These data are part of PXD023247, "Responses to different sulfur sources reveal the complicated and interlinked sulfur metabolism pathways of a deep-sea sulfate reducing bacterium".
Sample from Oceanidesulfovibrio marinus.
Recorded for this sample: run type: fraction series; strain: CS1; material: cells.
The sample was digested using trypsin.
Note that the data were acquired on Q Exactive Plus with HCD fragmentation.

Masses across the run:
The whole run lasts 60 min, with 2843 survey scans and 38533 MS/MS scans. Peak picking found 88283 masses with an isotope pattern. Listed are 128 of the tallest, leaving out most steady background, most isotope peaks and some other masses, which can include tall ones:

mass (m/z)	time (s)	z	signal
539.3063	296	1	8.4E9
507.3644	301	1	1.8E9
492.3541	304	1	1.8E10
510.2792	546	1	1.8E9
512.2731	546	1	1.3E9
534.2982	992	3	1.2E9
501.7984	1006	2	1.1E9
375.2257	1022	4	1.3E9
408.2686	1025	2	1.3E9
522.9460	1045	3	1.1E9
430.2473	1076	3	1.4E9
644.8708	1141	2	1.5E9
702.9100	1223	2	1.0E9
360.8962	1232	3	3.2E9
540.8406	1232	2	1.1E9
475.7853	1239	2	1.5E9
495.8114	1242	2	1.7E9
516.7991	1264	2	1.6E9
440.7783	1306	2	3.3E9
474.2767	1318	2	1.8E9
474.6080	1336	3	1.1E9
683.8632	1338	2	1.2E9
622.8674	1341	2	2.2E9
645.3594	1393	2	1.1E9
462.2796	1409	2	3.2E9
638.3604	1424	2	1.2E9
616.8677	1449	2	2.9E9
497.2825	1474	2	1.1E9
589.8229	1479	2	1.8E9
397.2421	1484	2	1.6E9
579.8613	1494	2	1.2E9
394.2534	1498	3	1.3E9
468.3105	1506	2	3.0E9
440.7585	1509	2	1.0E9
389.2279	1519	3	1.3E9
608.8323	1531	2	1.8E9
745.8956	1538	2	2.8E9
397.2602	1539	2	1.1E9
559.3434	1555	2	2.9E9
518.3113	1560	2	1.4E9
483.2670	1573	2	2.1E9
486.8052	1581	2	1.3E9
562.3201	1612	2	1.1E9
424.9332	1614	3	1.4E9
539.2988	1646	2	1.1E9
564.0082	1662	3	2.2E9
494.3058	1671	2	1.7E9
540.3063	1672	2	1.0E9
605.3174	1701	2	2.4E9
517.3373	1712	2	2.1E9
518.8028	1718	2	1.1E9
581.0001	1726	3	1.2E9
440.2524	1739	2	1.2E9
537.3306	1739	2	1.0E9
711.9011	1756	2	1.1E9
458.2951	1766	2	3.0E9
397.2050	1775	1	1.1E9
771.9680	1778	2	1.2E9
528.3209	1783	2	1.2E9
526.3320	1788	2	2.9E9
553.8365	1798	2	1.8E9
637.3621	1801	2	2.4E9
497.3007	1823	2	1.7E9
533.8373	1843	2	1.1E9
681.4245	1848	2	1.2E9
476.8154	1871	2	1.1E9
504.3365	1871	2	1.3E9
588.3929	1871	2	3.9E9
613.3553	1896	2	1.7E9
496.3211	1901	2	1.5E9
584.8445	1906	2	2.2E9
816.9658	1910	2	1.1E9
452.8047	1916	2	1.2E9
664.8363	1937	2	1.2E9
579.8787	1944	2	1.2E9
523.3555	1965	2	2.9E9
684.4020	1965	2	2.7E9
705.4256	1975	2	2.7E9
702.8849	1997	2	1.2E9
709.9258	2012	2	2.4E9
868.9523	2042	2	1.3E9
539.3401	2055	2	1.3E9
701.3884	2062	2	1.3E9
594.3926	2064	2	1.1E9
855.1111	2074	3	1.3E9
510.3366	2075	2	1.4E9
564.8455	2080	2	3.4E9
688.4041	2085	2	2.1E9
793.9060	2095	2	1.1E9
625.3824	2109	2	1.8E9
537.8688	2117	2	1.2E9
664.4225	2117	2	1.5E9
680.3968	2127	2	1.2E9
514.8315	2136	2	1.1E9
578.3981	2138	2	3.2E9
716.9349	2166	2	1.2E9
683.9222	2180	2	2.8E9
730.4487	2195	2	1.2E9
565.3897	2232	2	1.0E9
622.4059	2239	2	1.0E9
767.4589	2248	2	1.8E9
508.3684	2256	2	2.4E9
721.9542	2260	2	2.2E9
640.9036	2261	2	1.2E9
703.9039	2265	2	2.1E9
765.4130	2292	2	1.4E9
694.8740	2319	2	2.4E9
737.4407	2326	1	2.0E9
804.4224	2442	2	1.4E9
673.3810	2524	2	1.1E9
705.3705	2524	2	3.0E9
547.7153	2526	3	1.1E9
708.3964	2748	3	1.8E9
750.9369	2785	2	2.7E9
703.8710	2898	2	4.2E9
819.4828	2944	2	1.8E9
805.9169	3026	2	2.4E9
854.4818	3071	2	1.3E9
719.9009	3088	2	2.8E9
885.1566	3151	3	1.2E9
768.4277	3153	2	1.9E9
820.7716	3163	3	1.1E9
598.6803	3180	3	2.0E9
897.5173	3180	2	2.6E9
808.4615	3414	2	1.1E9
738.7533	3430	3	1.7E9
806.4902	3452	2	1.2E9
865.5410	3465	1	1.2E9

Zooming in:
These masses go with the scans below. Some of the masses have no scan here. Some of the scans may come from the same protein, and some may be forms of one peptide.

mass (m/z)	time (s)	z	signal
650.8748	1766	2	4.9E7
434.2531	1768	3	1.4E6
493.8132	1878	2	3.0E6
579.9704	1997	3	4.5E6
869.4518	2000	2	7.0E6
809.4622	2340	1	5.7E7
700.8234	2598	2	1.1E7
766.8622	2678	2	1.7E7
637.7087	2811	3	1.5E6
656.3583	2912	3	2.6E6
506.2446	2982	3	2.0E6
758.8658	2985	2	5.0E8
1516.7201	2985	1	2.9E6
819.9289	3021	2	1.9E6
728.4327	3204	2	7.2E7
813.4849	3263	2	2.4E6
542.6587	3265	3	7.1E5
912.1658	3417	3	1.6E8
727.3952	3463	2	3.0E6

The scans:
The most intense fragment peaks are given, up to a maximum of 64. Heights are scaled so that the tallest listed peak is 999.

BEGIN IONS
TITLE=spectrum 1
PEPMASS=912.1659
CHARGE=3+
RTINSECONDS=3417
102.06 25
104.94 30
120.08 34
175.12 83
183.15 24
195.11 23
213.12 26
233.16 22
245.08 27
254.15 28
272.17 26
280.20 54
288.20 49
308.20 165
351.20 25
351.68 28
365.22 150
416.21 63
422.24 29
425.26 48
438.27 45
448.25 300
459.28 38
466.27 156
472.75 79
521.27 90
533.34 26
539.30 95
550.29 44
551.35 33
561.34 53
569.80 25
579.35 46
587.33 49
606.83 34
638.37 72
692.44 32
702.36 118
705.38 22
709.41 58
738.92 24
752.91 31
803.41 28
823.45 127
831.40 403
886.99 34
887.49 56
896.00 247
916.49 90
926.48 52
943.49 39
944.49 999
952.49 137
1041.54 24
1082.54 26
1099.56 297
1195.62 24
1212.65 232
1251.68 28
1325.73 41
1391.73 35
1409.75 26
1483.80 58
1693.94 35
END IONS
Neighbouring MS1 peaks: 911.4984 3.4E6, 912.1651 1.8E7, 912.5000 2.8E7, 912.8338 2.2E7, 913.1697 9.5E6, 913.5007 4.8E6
First choice: [TMT6plex]-TQQDELPPLGTIIFENAVNHLR
Est. probability: 99%
Lower-ranked matches: none
Annotated peaks:
| m/z | ion |
|---|---|
| 944.49 | b(6) |
| 831.40 | b(5) |
| 1099.56 | y(9) |
| 896.00 | y(16)^2 |
| 1212.65 | y(10) |
| 308.20 | internal LPP |
| 466.27 | internal PPLGT |
| 365.22 | internal PPLG |
| 952.49 | y(8) |
| 823.45 | y(7) |
| 702.36 | b(4) |
| 539.30 | y(4) |
| 916.49 | a(6) |
| 175.12 | y(1) |
| 638.37 | y(5) |
| 709.41 | y(6) |
| 1483.80 | y(13) |
| 887.49 | y(16)-17^2 |
| 926.48 | b(6)-18 |
| 288.20 | y(2) |
| 587.33 | b(3) |
| 425.26 | y(3) |
| 579.35 | internal PPLGTI |
| 550.29 | y(9)^2 |
| 1325.73 | y(11) |
| 459.28 | b(2) |
| 1693.94 | y(15) |
| 1391.73 | b(11)-18 |
| 120.08 | F immonium |
| 886.99 | y(16)-18^2 |
| 606.83 | y(10)^2 |
| 803.41 | a(5) |
| 1251.68 | b(9) |
| 245.08 | internal DE |
| 1082.54 | y(9)-17 |
| 1409.75 | b(11) |
| 102.06 | E immonium |
| 1195.62 | y(10)-17 |
| 1041.54 | b(7) |
| 195.11 | internal PP |
| 705.38 | y(12)-17^2 |

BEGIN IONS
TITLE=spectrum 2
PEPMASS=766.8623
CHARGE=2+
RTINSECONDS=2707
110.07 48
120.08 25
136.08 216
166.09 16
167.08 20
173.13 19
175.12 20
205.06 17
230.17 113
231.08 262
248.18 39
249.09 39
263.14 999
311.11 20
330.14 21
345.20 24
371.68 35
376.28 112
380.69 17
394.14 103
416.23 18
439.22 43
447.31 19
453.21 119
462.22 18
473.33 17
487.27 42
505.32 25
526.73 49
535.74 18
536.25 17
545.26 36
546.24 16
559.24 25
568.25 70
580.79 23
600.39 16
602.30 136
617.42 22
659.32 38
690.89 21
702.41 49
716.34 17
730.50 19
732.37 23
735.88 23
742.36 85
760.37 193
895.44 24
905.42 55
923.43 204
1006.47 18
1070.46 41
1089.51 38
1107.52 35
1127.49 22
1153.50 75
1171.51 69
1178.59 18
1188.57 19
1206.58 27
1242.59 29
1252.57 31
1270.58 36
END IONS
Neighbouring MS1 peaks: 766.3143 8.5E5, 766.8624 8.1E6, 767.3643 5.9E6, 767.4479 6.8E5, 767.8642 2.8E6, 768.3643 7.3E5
First choice: [TMT6plex]-DAADGTYM[Oxidation]TVPF
Est. probability: 99%
Lower-ranked matches: none
Annotated peaks:
| m/z | ion |
|---|---|
| 263.14 | y(2) |
| 231.08 | internal M[Oxidation]T-18 |
| 136.08 | Y immonium |
| 923.43 | b(7) |
| 760.37 | b(6) |
| 602.30 | b(4) |
| 230.17 | intact tag |
| 742.36 | b(6)-18 |
| 1153.50 | b(9)-18 |
| 1171.51 | b(9) |
| 905.42 | b(7)-18 |
| 487.27 | b(3) |
| 1070.46 | b(8) |
| 249.09 | internal M[Oxidation]T |
| 659.32 | b(5) |
| 1270.58 | b(10) |
| 1107.52 | b(9)-64 |
| 1252.57 | b(10)-18 |
| 1242.59 | a(10) |
| 1206.58 | b(10)-64 |
| 120.08 | F immonium |
| 345.20 | b(1) |
| 895.44 | a(7) |
| 732.37 | a(6) |
| 311.11 | internal YM[Oxidation] |
| 416.23 | b(2) |
| 1006.47 | b(8)-64 |
| 166.09 | y(1) |

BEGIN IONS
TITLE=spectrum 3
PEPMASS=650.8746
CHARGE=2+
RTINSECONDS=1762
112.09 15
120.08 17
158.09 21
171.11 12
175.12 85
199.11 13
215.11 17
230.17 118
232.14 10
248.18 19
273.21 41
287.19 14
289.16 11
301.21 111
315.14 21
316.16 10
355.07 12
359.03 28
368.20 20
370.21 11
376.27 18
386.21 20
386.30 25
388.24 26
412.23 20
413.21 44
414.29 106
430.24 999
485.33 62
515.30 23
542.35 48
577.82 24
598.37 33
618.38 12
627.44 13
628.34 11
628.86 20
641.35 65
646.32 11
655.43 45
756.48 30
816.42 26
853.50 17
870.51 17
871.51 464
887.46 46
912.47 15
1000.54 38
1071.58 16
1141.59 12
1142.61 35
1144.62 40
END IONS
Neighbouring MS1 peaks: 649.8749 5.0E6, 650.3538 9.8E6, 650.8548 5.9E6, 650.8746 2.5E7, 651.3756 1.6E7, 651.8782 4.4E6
First choice: [TMT6plex]-AIAGLTDPTGR
Est. probability: 99%
Lower-ranked matches: none
Annotated peaks:
| m/z | ion |
|---|---|
| 430.24 | y(4) |
| 871.51 | b(7) |
| 230.17 | intact tag |
| 301.21 | b(1) |
| 414.29 | b(2) |
| 175.12 | y(1) |
| 485.33 | b(3) |
| 542.35 | b(4) |
| 887.46 | y(9) |
| 655.43 | b(5) |
| 413.21 | y(4)-17 |
| 273.21 | a(1) |
| 1000.54 | y(10) |
| 756.48 | b(6) |
| 816.42 | y(8) |
| 386.30 | a(2) |
| 158.09 | y(1)-17 |
| 412.23 | y(4)-18 |
| 215.11 | y(2)-17 |
| 853.50 | b(7)-18 |
| 112.09 | R-17 immonium |
| 627.44 | a(5) |
| 199.11 | internal PT |
| 171.11 | internal GL |
| 646.32 | y(6) |
| 232.14 | y(2) |
| 316.16 | y(3)-17 |

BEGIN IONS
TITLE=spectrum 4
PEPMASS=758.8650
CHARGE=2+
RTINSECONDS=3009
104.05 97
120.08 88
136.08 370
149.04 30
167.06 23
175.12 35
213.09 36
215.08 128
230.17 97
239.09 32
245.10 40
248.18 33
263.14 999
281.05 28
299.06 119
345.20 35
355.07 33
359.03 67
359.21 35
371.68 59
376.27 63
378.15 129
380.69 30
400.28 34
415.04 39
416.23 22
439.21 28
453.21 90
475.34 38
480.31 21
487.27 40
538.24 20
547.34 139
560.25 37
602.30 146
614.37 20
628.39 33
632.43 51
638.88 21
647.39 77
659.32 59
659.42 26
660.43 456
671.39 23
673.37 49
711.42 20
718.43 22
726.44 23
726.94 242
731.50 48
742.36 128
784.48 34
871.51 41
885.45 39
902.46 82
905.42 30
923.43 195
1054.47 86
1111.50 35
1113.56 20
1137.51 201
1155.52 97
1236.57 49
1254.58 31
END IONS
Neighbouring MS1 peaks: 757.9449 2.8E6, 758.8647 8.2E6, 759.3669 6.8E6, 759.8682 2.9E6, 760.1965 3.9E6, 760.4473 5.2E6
Relative to scan 2, the neutral mass is about 15.99 Da lighter. Shared peaks include scan 2's b(1), b(2), b(3), b(4), b(5), b(7) and y(2). Moved by the same mass: that scan's b(8) to 1054.47, b(9) to 1155.52, b(10) to 1254.58.
First choice: [TMT6plex]-DAADGTYMTVPF
Est. probability: 99%
Lower-ranked matches: none
Annotated peaks:
| m/z | ion |
|---|---|
| 263.14 | y(2) |
| 136.08 | Y immonium |
| 1137.51 | b(9)-18 |
| 923.43 | b(7) |
| 602.30 | b(4) |
| 742.36 | b(6)-18 |
| 230.17 | intact tag |
| 1155.52 | b(9) |
| 104.05 | M immonium |
| 120.08 | F immonium |
| 1054.47 | b(8) |
| 659.32 | b(5) |
| 1236.57 | b(10)-18 |
| 487.27 | b(3) |
| 345.20 | b(1) |
| 1254.58 | b(10) |
| 905.42 | b(7)-18 |
| 416.23 | b(2) |

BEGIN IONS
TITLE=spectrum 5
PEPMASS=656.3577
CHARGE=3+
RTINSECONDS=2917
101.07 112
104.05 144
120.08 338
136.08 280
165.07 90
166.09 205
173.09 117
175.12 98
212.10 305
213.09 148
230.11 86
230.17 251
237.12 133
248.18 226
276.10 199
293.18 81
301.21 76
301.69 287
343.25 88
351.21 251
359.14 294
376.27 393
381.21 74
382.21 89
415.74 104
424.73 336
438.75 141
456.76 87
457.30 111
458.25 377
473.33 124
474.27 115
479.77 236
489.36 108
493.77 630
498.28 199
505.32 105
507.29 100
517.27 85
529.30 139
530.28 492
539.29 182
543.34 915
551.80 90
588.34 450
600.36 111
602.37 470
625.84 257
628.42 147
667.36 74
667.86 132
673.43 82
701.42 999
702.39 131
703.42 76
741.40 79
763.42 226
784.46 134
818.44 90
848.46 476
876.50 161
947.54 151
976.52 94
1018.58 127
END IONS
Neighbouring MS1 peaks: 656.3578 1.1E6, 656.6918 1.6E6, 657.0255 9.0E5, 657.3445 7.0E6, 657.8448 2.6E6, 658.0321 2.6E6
First choice: [TMT6plex]-IQEYLAAMDTPEK[TMT6plex]
Est. probability: 99%
Lower-ranked matches: none
Annotated peaks:
| m/z | ion |
|---|---|
| 602.37 | y(3) |
| 376.27 | y(1) |
| 301.69 | y(3)^2 |
| 136.08 | Y immonium |
| 230.17 | intact tag |
| 763.42 | b(4) |
| 876.50 | b(5) |
| 947.54 | b(6) |
| 104.05 | M immonium |
| 1018.58 | b(7) |
| 101.07 | Q immonium |
| 600.36 | b(3) |
| 505.32 | y(2) |
| 818.44 | y(5) |
| 343.25 | b(1) |
| 703.42 | y(4) |

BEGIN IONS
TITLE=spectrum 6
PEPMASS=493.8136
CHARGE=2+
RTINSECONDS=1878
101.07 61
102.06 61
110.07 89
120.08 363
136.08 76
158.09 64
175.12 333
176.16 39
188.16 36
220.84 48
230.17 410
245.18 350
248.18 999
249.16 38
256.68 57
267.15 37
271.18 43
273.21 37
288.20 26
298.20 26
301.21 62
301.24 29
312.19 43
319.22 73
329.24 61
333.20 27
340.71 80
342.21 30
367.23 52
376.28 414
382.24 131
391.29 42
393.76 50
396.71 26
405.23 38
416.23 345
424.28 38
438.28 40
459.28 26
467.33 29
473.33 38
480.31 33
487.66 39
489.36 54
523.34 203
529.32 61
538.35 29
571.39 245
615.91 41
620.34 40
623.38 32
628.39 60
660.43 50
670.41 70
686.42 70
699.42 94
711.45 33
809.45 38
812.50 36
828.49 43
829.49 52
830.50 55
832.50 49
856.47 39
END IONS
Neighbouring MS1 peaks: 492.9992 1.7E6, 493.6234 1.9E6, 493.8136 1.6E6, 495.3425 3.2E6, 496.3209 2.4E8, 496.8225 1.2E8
First choice: [TMT6plex]-AN[Deamidated]LVALR
Est. probability: 99%
Lower-ranked matches: none
Annotated peaks:
| m/z | ion |
|---|---|
| 230.17 | intact tag |
| 416.23 | b(2) |
| 175.12 | y(1) |
| 571.39 | y(5) |
| 699.42 | b(5) |
| 686.42 | y(6) |
| 158.09 | y(1)-17 |
| 301.21 | b(1) |
| 529.32 | b(3) |
| 628.39 | b(4) |
| 271.18 | y(2)-17 |
| 273.21 | a(1) |
| 812.50 | b(6) |
| 342.21 | y(3)-17 |
| 288.20 | y(2) |

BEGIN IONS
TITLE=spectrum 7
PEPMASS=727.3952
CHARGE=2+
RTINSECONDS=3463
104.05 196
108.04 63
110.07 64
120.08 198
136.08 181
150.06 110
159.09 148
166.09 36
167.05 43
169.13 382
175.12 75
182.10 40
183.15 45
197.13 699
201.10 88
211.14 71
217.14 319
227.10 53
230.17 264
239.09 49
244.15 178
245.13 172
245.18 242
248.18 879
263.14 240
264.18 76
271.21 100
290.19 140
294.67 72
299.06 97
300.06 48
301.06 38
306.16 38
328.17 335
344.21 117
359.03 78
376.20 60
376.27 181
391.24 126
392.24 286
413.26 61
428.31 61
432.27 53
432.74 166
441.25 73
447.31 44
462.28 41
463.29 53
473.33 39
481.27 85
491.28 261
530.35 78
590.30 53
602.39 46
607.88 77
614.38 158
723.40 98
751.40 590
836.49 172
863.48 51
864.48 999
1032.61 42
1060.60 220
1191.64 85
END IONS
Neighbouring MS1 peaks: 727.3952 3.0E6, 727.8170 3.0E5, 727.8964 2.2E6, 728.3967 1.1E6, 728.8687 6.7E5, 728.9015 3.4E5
First choice: [TMT6plex]-NFPYIPVMIM
Est. probability: 99%
Lower-ranked matches: none
Annotated peaks:
| m/z | ion |
|---|---|
| 864.48 | b(5) |
| 751.40 | b(4) |
| 328.17 | internal PVM |
| 230.17 | intact tag |
| 491.28 | b(2) |
| 263.14 | y(2) |
| 1060.60 | b(7) |
| 120.08 | F immonium |
| 104.05 | M immonium |
| 136.08 | Y immonium |
| 245.13 | y(2)-18 |
| 836.49 | a(5) |
| 344.21 | b(1) |
| 150.06 | y(1) |
| 723.40 | a(4) |
| 1191.64 | b(8) |
| 441.25 | internal IPVM |
| 590.30 | y(5) |
| 463.29 | a(2) |
| 1032.61 | a(7) |

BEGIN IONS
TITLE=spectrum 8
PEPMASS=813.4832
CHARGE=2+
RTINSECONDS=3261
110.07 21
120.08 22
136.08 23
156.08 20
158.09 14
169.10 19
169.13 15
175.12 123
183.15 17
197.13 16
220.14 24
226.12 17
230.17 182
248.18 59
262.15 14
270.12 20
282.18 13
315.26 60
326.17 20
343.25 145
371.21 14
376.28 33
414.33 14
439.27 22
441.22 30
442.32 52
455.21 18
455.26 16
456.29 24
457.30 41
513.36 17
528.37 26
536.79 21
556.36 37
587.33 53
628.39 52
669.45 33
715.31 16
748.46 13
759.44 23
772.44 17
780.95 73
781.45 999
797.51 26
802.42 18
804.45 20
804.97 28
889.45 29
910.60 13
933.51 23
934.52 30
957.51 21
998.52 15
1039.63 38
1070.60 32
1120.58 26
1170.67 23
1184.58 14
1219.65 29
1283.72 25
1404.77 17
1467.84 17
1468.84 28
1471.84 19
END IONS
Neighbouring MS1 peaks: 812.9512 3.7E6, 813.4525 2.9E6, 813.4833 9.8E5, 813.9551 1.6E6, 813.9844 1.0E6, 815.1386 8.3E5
First choice: [TMT6plex]-LNVIQIEMPALR
Est. probability: 99%
Lower-ranked matches: none
Annotated peaks:
| m/z | ion |
|---|---|
| 230.17 | intact tag |
| 343.25 | b(1) |
| 175.12 | y(1) |
| 315.26 | a(1) |
| 587.33 | y(5) |
| 457.30 | b(2) |
| 1039.63 | b(7) |
| 556.36 | b(3) |
| 669.45 | b(4) |
| 1070.60 | y(9) |
| 804.97 | parent-17^2 |
| 797.51 | b(5) |
| 528.37 | a(3) |
| 1283.72 | y(11) |
| 456.29 | y(4) |
| 1170.67 | b(8) |
| 439.27 | y(4)-17 |
| 957.51 | y(8) |
| 455.26 | internal NVIQ |
| 158.09 | y(1)-17 |
| 910.60 | b(6) |
| 282.18 | internal PAL |

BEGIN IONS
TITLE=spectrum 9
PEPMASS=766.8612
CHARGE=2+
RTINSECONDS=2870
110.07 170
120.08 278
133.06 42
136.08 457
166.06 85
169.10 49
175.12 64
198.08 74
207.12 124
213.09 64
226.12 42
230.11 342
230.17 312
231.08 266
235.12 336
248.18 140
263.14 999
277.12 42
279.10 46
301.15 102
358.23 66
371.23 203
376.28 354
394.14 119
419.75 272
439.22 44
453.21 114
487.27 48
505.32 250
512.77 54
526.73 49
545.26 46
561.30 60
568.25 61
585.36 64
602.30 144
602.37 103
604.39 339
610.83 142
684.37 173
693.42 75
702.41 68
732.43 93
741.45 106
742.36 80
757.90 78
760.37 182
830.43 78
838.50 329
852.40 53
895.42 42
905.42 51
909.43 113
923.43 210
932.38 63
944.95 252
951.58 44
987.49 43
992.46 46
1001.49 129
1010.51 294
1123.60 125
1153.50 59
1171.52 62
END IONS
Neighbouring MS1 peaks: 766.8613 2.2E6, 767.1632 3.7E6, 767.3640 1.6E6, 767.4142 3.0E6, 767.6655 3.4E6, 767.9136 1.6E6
The same precursor as scan 2, but 3 min later. Recurring here: that scan's b(3), b(4), b(6), b(7), b(9) and y(2).
First choice: [TMT6plex]-DAADGTYM[Oxidation]TVPF
Est. probability: 99%
Lower-ranked matches: none
Annotated peaks:
| m/z | ion |
|---|---|
| 263.14 | y(2) |
| 136.08 | Y immonium |
| 230.17 | intact tag |
| 120.08 | F immonium |
| 923.43 | b(7) |
| 760.37 | b(6) |
| 602.30 | b(4) |
| 742.36 | b(6)-18 |
| 1171.52 | b(9) |
| 1153.50 | b(9)-18 |
| 905.42 | b(7)-18 |
| 487.27 | b(3) |

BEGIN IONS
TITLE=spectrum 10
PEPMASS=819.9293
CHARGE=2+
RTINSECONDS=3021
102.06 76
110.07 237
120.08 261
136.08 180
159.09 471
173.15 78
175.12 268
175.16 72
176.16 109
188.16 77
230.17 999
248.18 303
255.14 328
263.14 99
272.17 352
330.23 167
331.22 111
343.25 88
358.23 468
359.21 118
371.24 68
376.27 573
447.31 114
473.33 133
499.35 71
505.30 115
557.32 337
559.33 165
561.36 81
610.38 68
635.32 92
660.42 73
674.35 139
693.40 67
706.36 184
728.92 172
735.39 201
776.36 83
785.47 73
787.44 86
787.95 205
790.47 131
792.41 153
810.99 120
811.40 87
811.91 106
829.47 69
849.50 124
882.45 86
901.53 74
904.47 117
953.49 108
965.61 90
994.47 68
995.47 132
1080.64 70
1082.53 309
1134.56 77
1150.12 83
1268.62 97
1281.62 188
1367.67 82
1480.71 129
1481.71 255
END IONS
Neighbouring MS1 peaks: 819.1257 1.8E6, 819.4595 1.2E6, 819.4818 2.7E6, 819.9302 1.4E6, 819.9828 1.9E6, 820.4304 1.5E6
First choice: [TMT6plex]-QFTEFAEWVPR
Est. probability: 99%
Lower-ranked matches: none
Annotated peaks:
| m/z | ion |
|---|---|
| 230.17 | intact tag |
| 159.09 | W immonium |
| 358.23 | b(1) |
| 272.17 | y(2) |
| 557.32 | y(4) |
| 255.14 | y(2)-17 |
| 1082.53 | b(7) |
| 175.12 | y(1) |
| 120.08 | F immonium |
| 735.39 | b(4) |
| 1281.62 | y(10) |
| 330.23 | a(1) |
| 904.47 | y(7) |
| 505.30 | b(2) |
| 953.49 | b(6) |
| 1268.62 | b(8) |
| 882.45 | b(5) |
| 1367.67 | b(9) |
| 1134.56 | y(9) |
| 102.06 | E immonium |
| 371.24 | y(3) |

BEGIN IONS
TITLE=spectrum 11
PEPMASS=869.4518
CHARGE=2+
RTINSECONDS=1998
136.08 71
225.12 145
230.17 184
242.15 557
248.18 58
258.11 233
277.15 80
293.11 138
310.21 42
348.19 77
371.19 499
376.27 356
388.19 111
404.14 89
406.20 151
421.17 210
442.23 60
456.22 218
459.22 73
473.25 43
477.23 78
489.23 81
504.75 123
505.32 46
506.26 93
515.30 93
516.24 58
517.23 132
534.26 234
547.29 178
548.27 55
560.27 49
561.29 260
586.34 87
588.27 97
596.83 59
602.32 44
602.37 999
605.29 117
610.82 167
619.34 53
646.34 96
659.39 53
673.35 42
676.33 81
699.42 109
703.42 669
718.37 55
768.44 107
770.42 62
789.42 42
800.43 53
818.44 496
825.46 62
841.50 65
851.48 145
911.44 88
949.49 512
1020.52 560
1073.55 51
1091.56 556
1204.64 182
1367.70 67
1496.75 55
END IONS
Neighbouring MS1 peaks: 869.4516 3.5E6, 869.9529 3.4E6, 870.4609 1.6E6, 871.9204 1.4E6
Against scan 5, the neutral mass is about 229.16 Da lighter. Shared peaks include that scan's y(1), y(2), y(3), y(4) and y(5). Shifted by that mass: that scan's b(3) to 371.19, b(4) to 534.26, b(6) to 718.37, b(7) to 789.42.
First choice: IQEYLAAMDTPEK[TMT6plex]
Est. probability: 99%
Lower-ranked matches: none
Annotated peaks:
| m/z | ion |
|---|---|
| 602.37 | y(3) |
| 703.42 | y(4) |
| 1020.52 | y(7) |
| 242.15 | b(2) |
| 1091.56 | y(8) |
| 949.49 | y(6) |
| 371.19 | b(3) |
| 818.44 | y(5) |
| 376.27 | y(1) |
| 534.26 | b(4) |
| 258.11 | internal QE |
| 421.17 | internal QEY |
| 230.17 | intact tag |
| 1204.64 | y(9) |
| 406.20 | internal EYL |
| 225.12 | b(2)-17 |
| 293.11 | internal EY |
| 517.23 | b(4)-17 |
| 388.19 | internal EYL-18 |
| 506.26 | a(4) |
| 277.15 | internal YL |
| 477.23 | internal EYLA |
| 348.19 | internal YLA |
| 136.08 | Y immonium |
| 1367.70 | y(10) |
| 516.24 | b(4)-18 |
| 718.37 | b(6) |
| 1496.75 | y(11) |
| 800.43 | y(5)-18 |
| 1073.55 | y(8)-18 |
| 505.32 | y(2) |
| 789.42 | b(7) |

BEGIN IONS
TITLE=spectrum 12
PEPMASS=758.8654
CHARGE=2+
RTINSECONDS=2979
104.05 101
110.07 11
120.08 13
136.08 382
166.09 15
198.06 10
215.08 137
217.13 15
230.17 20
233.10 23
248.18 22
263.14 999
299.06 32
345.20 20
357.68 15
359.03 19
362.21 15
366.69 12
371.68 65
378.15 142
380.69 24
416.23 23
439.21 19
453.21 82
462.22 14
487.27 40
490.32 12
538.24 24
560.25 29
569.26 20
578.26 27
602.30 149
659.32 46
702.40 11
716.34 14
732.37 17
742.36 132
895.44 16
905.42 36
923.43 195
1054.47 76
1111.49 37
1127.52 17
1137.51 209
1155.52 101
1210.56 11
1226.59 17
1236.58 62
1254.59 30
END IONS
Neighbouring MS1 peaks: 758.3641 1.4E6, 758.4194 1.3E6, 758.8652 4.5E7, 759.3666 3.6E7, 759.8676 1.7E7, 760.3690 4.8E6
The same precursor as scan 4. Shared peaks include scan 4's b(3), b(4), b(5), b(7), b(8), b(9), b(10) and y(2).
First choice: [TMT6plex]-DAADGTYMTVPF
Est. probability: 99%
Lower-ranked matches: none
Annotated peaks:
| m/z | ion |
|---|---|
| 263.14 | y(2) |
| 136.08 | Y immonium |
| 1137.51 | b(9)-18 |
| 923.43 | b(7) |
| 602.30 | b(4) |
| 215.08 | internal MT-18 |
| 742.36 | b(6)-18 |
| 104.05 | M immonium |
| 1155.52 | b(9) |
| 1054.47 | b(8) |
| 1236.58 | b(10)-18 |
| 659.32 | b(5) |
| 487.27 | b(3) |
| 905.42 | b(7)-18 |
| 1254.59 | b(10) |
| 233.10 | internal MT |
| 416.23 | b(2) |
| 345.20 | b(1) |
| 230.17 | intact tag |
| 1226.59 | a(10) |
| 1127.52 | a(9) |
| 895.44 | a(7) |
| 362.21 | y(3) |
| 166.09 | y(1) |
| 120.08 | F immonium |

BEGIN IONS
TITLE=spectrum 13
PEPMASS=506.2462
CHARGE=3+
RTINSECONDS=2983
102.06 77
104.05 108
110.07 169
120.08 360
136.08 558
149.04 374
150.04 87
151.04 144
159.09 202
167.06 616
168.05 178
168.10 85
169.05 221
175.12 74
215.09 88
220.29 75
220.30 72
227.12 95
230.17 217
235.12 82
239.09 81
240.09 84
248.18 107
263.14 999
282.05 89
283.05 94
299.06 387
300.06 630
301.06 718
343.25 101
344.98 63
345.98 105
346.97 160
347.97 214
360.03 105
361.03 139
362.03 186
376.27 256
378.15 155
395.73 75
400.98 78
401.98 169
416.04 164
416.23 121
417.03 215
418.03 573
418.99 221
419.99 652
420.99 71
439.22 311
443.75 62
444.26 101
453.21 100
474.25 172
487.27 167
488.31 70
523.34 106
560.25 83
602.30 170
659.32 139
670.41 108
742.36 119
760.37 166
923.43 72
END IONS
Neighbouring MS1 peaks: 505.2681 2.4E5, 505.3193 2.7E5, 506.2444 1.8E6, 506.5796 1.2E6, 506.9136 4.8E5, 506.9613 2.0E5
Same neutral mass as scan 12, at another charge and at about the same time. The peaks in common include that scan's b(2), b(3), b(4), b(5), b(7) and y(2).
First choice: [TMT6plex]-DAADGTYMTVPF
Est. probability: 99%
Lower-ranked matches: none
Annotated peaks:
| m/z | ion |
|---|---|
| 263.14 | y(2) |
| 136.08 | Y immonium |
| 120.08 | F immonium |
| 230.17 | intact tag |
| 602.30 | b(4) |
| 487.27 | b(3) |
| 760.37 | b(6) |
| 659.32 | b(5) |
| 416.23 | b(2) |
| 742.36 | b(6)-18 |
| 104.05 | M immonium |
| 923.43 | b(7) |

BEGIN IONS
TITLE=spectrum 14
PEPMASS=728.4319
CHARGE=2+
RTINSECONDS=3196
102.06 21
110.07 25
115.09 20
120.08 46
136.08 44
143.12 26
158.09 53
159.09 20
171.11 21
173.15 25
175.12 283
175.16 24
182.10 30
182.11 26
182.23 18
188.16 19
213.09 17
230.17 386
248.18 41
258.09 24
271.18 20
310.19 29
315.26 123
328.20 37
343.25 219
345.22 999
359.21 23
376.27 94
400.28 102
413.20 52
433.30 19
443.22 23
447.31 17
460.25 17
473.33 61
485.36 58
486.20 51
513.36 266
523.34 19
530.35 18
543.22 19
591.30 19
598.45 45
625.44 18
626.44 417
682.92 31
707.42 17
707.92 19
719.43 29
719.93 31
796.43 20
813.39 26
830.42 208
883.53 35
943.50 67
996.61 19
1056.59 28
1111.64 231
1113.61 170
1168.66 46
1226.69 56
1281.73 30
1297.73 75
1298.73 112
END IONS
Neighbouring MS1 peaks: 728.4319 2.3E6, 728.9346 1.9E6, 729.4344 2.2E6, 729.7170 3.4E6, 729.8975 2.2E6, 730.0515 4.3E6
First choice: [TMT6plex]-LGLLPC[Carbamidomethyl]LDGIR
Est. probability: 99%
Lower-ranked matches: none
Annotated peaks:
| m/z | ion |
|---|---|
| 345.22 | y(3) |
| 626.44 | b(4) |
| 230.17 | intact tag |
| 175.12 | y(1) |
| 513.36 | b(3) |
| 1111.64 | b(8) |
| 343.25 | b(1) |
| 830.42 | y(7) |
| 1113.61 | y(10) |
| 315.26 | a(1) |
| 400.28 | b(2) |
| 943.50 | y(8) |
| 485.36 | a(3) |
| 158.09 | y(1)-17 |
| 486.20 | internal PC[Carbamidomethyl]LD |
| 1168.66 | b(9) |
| 598.45 | a(4) |
| 328.20 | y(3)-17 |
| 883.53 | b(6) |
| 719.93 | parent-18^2 isotope |
| 1281.73 | b(10) |
| 719.43 | parent-18^2 |
| 1056.59 | y(9) |
| 813.39 | y(7)-17 |
| 143.12 | internal GL-28 |
| 258.09 | internal PC[Carbamidomethyl] |
| 443.22 | y(4)-17 |
| 171.11 | internal GL |
| 271.18 | y(2)-17 |
| 543.22 | internal PC[Carbamidomethyl]LDG |
| 996.61 | b(7) |
| 460.25 | y(4) |

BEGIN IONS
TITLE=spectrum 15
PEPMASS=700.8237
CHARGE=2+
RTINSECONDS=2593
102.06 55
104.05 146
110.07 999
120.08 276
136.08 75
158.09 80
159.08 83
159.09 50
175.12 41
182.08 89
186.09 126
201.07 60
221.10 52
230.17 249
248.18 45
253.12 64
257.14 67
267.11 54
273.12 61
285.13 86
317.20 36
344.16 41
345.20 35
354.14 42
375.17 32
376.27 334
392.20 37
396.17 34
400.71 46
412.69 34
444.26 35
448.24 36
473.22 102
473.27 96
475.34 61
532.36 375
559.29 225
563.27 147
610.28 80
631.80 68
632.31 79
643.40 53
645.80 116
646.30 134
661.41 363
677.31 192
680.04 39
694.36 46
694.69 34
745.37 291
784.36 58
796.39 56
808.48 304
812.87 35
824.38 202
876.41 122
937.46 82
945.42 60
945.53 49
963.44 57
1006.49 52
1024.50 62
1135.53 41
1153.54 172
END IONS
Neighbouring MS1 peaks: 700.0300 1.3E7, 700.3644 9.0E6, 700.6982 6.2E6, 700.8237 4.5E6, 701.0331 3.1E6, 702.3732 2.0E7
First choice: [TMT6plex]-DVDWMSANAY
Est. probability: 99%
Lower-ranked matches: none
Annotated peaks:
| m/z | ion |
|---|---|
| 745.37 | b(4) |
| 230.17 | intact tag |
| 559.29 | b(3) |
| 104.05 | M immonium |
| 876.41 | b(5) |
| 182.08 | y(1) |
| 136.08 | Y immonium |
| 253.12 | y(2) |
| 963.44 | b(6) |
| 159.09 | W immonium |
| 317.20 | a(1) |
| 444.26 | b(2) |
| 345.20 | b(1) |

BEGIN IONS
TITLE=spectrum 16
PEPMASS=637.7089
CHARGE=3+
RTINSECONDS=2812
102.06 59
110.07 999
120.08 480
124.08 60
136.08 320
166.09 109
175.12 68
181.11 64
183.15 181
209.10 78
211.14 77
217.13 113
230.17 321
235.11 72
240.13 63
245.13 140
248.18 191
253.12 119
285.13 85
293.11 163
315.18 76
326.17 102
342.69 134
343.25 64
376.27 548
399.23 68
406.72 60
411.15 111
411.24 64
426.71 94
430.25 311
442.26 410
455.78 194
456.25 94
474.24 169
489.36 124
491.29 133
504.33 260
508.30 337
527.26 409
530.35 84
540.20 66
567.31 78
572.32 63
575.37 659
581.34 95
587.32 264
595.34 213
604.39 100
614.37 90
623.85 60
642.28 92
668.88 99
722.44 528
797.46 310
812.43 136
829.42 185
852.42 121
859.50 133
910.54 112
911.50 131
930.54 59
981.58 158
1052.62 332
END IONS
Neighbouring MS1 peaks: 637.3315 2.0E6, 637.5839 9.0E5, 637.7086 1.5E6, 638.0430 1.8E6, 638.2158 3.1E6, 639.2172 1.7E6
First choice: [TMT6plex]-EDIPLLAAHFAQK[TMT6plex]
Est. probability: 99%
Lower-ranked matches: none
Annotated peaks:
| m/z | ion |
|---|---|
| 110.07 | H immonium |
| 575.37 | y(3) |
| 376.27 | y(1) |
| 722.44 | y(4) |
| 120.08 | F immonium |
| 1052.62 | b(8) |
| 230.17 | intact tag |
| 430.25 | y(5)^2 |
| 797.46 | b(5) |
| 587.32 | b(3) |
| 504.33 | y(2) |
| 595.34 | b(9)^2 |
| 183.15 | internal IP-28 |
| 474.24 | b(2) |
| 981.58 | b(7) |
| 859.50 | y(5) |
| 910.54 | b(6) |
| 326.17 | internal DIP |
| 668.88 | b(10)^2 |
| 614.37 | y(9)^2 |
| 285.13 | internal HF |
| 209.10 | internal AH |
| 211.14 | internal IP |
| 181.11 | internal AH-28 |
| 930.54 | y(6) |
| 102.06 | E immonium |

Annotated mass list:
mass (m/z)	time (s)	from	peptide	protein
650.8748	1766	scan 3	[TMT6plex]-AIAGLTDPTGR	Phosphoribosylformylglycinamidine synthase subunit PurQ (A0ABX6NBR0)
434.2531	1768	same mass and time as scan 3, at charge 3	[TMT6plex]-AIAGLTDPTGR	Phosphoribosylformylglycinamidine synthase subunit PurQ (A0ABX6NBR0)
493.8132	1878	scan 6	[TMT6plex]-AN[Deamidated]LVALR	Phosphoribosylformylglycinamidine synthase subunit PurQ (A0ABX6NBR0)
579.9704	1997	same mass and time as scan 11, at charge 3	IQEYLAAMDTPEK[TMT6plex]	Branched-chain amino acid ABC transporter substrate-binding protein (A0ABX6NFS6)
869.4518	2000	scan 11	IQEYLAAMDTPEK[TMT6plex]	Branched-chain amino acid ABC transporter substrate-binding protein (A0ABX6NFS6)
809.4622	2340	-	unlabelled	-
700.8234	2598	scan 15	[TMT6plex]-DVDWMSANAY	Branched-chain amino acid ABC transporter substrate-binding protein (A0ABX6NFS6)
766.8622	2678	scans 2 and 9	[TMT6plex]-DAADGTYM[Oxidation]TVPF	Branched-chain amino acid ABC transporter substrate-binding protein (A0ABX6NFS6)
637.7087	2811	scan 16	[TMT6plex]-EDIPLLAAHFAQK[TMT6plex]	Sigma-54-dependent Fis family transcriptional regulator (A0A6P1ZKP6)
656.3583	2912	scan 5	[TMT6plex]-IQEYLAAMDTPEK[TMT6plex]	Branched-chain amino acid ABC transporter substrate-binding protein (A0ABX6NFS6)
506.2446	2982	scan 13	[TMT6plex]-DAADGTYMTVPF	Branched-chain amino acid ABC transporter substrate-binding protein (A0ABX6NFS6)
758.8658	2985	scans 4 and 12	[TMT6plex]-DAADGTYMTVPF	Branched-chain amino acid ABC transporter substrate-binding protein (A0ABX6NFS6)
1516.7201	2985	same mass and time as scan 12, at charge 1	[TMT6plex]-DAADGTYMTVPF	Branched-chain amino acid ABC transporter substrate-binding protein (A0ABX6NFS6)
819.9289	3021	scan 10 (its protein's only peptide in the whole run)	[TMT6plex]-QFTEFAEWVPR	NADH-quinone oxidoreductase subunit M (A0A6P1ZKV0) (rests on one peptide)
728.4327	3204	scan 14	[TMT6plex]-LGLLPC[Carbamidomethyl]LDGIR	Phosphoribosylformylglycinamidine synthase subunit PurQ (A0ABX6NBR0)
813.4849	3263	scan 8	[TMT6plex]-LNVIQIEMPALR	Sigma-54-dependent Fis family transcriptional regulator (A0A6P1ZKP6)
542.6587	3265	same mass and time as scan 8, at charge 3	[TMT6plex]-LNVIQIEMPALR	Sigma-54-dependent Fis family transcriptional regulator (A0A6P1ZKP6)
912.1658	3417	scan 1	[TMT6plex]-TQQDELPPLGTIIFENAVNHLR	Phosphoribosylformylglycinamidine synthase subunit PurQ (A0ABX6NBR0)
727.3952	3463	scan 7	[TMT6plex]-NFPYIPVMIM	Sigma-54-dependent Fis family transcriptional regulator (A0A6P1ZKP6)

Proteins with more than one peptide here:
- Scans 1, 3, 6 and 14: 4 peptides of Phosphoribosylformylglycinamidine synthase subunit PurQ (E8L03_03400, A0ABX6NBR0). These scans cover residues 112-122, 186-192, 215-225 and 250-271 of its 273 residues.
- Scans 2, 4, 5, 9, 11, 12, 13 and 15: 3 peptides of Branched-chain amino acid ABC transporter substrate-binding protein (E8L03_05720, A0ABX6NFS6). These scans cover residues 269-280, 303-312 and 332-344 of its 383 residues.
- Scans 7, 8 and 16: 3 peptides of Sigma-54-dependent Fis family transcriptional regulator (DQK91_04285, A0A6P1ZKP6). These scans cover residues 71-80, 304-315 and 319-331 of its 458 residues.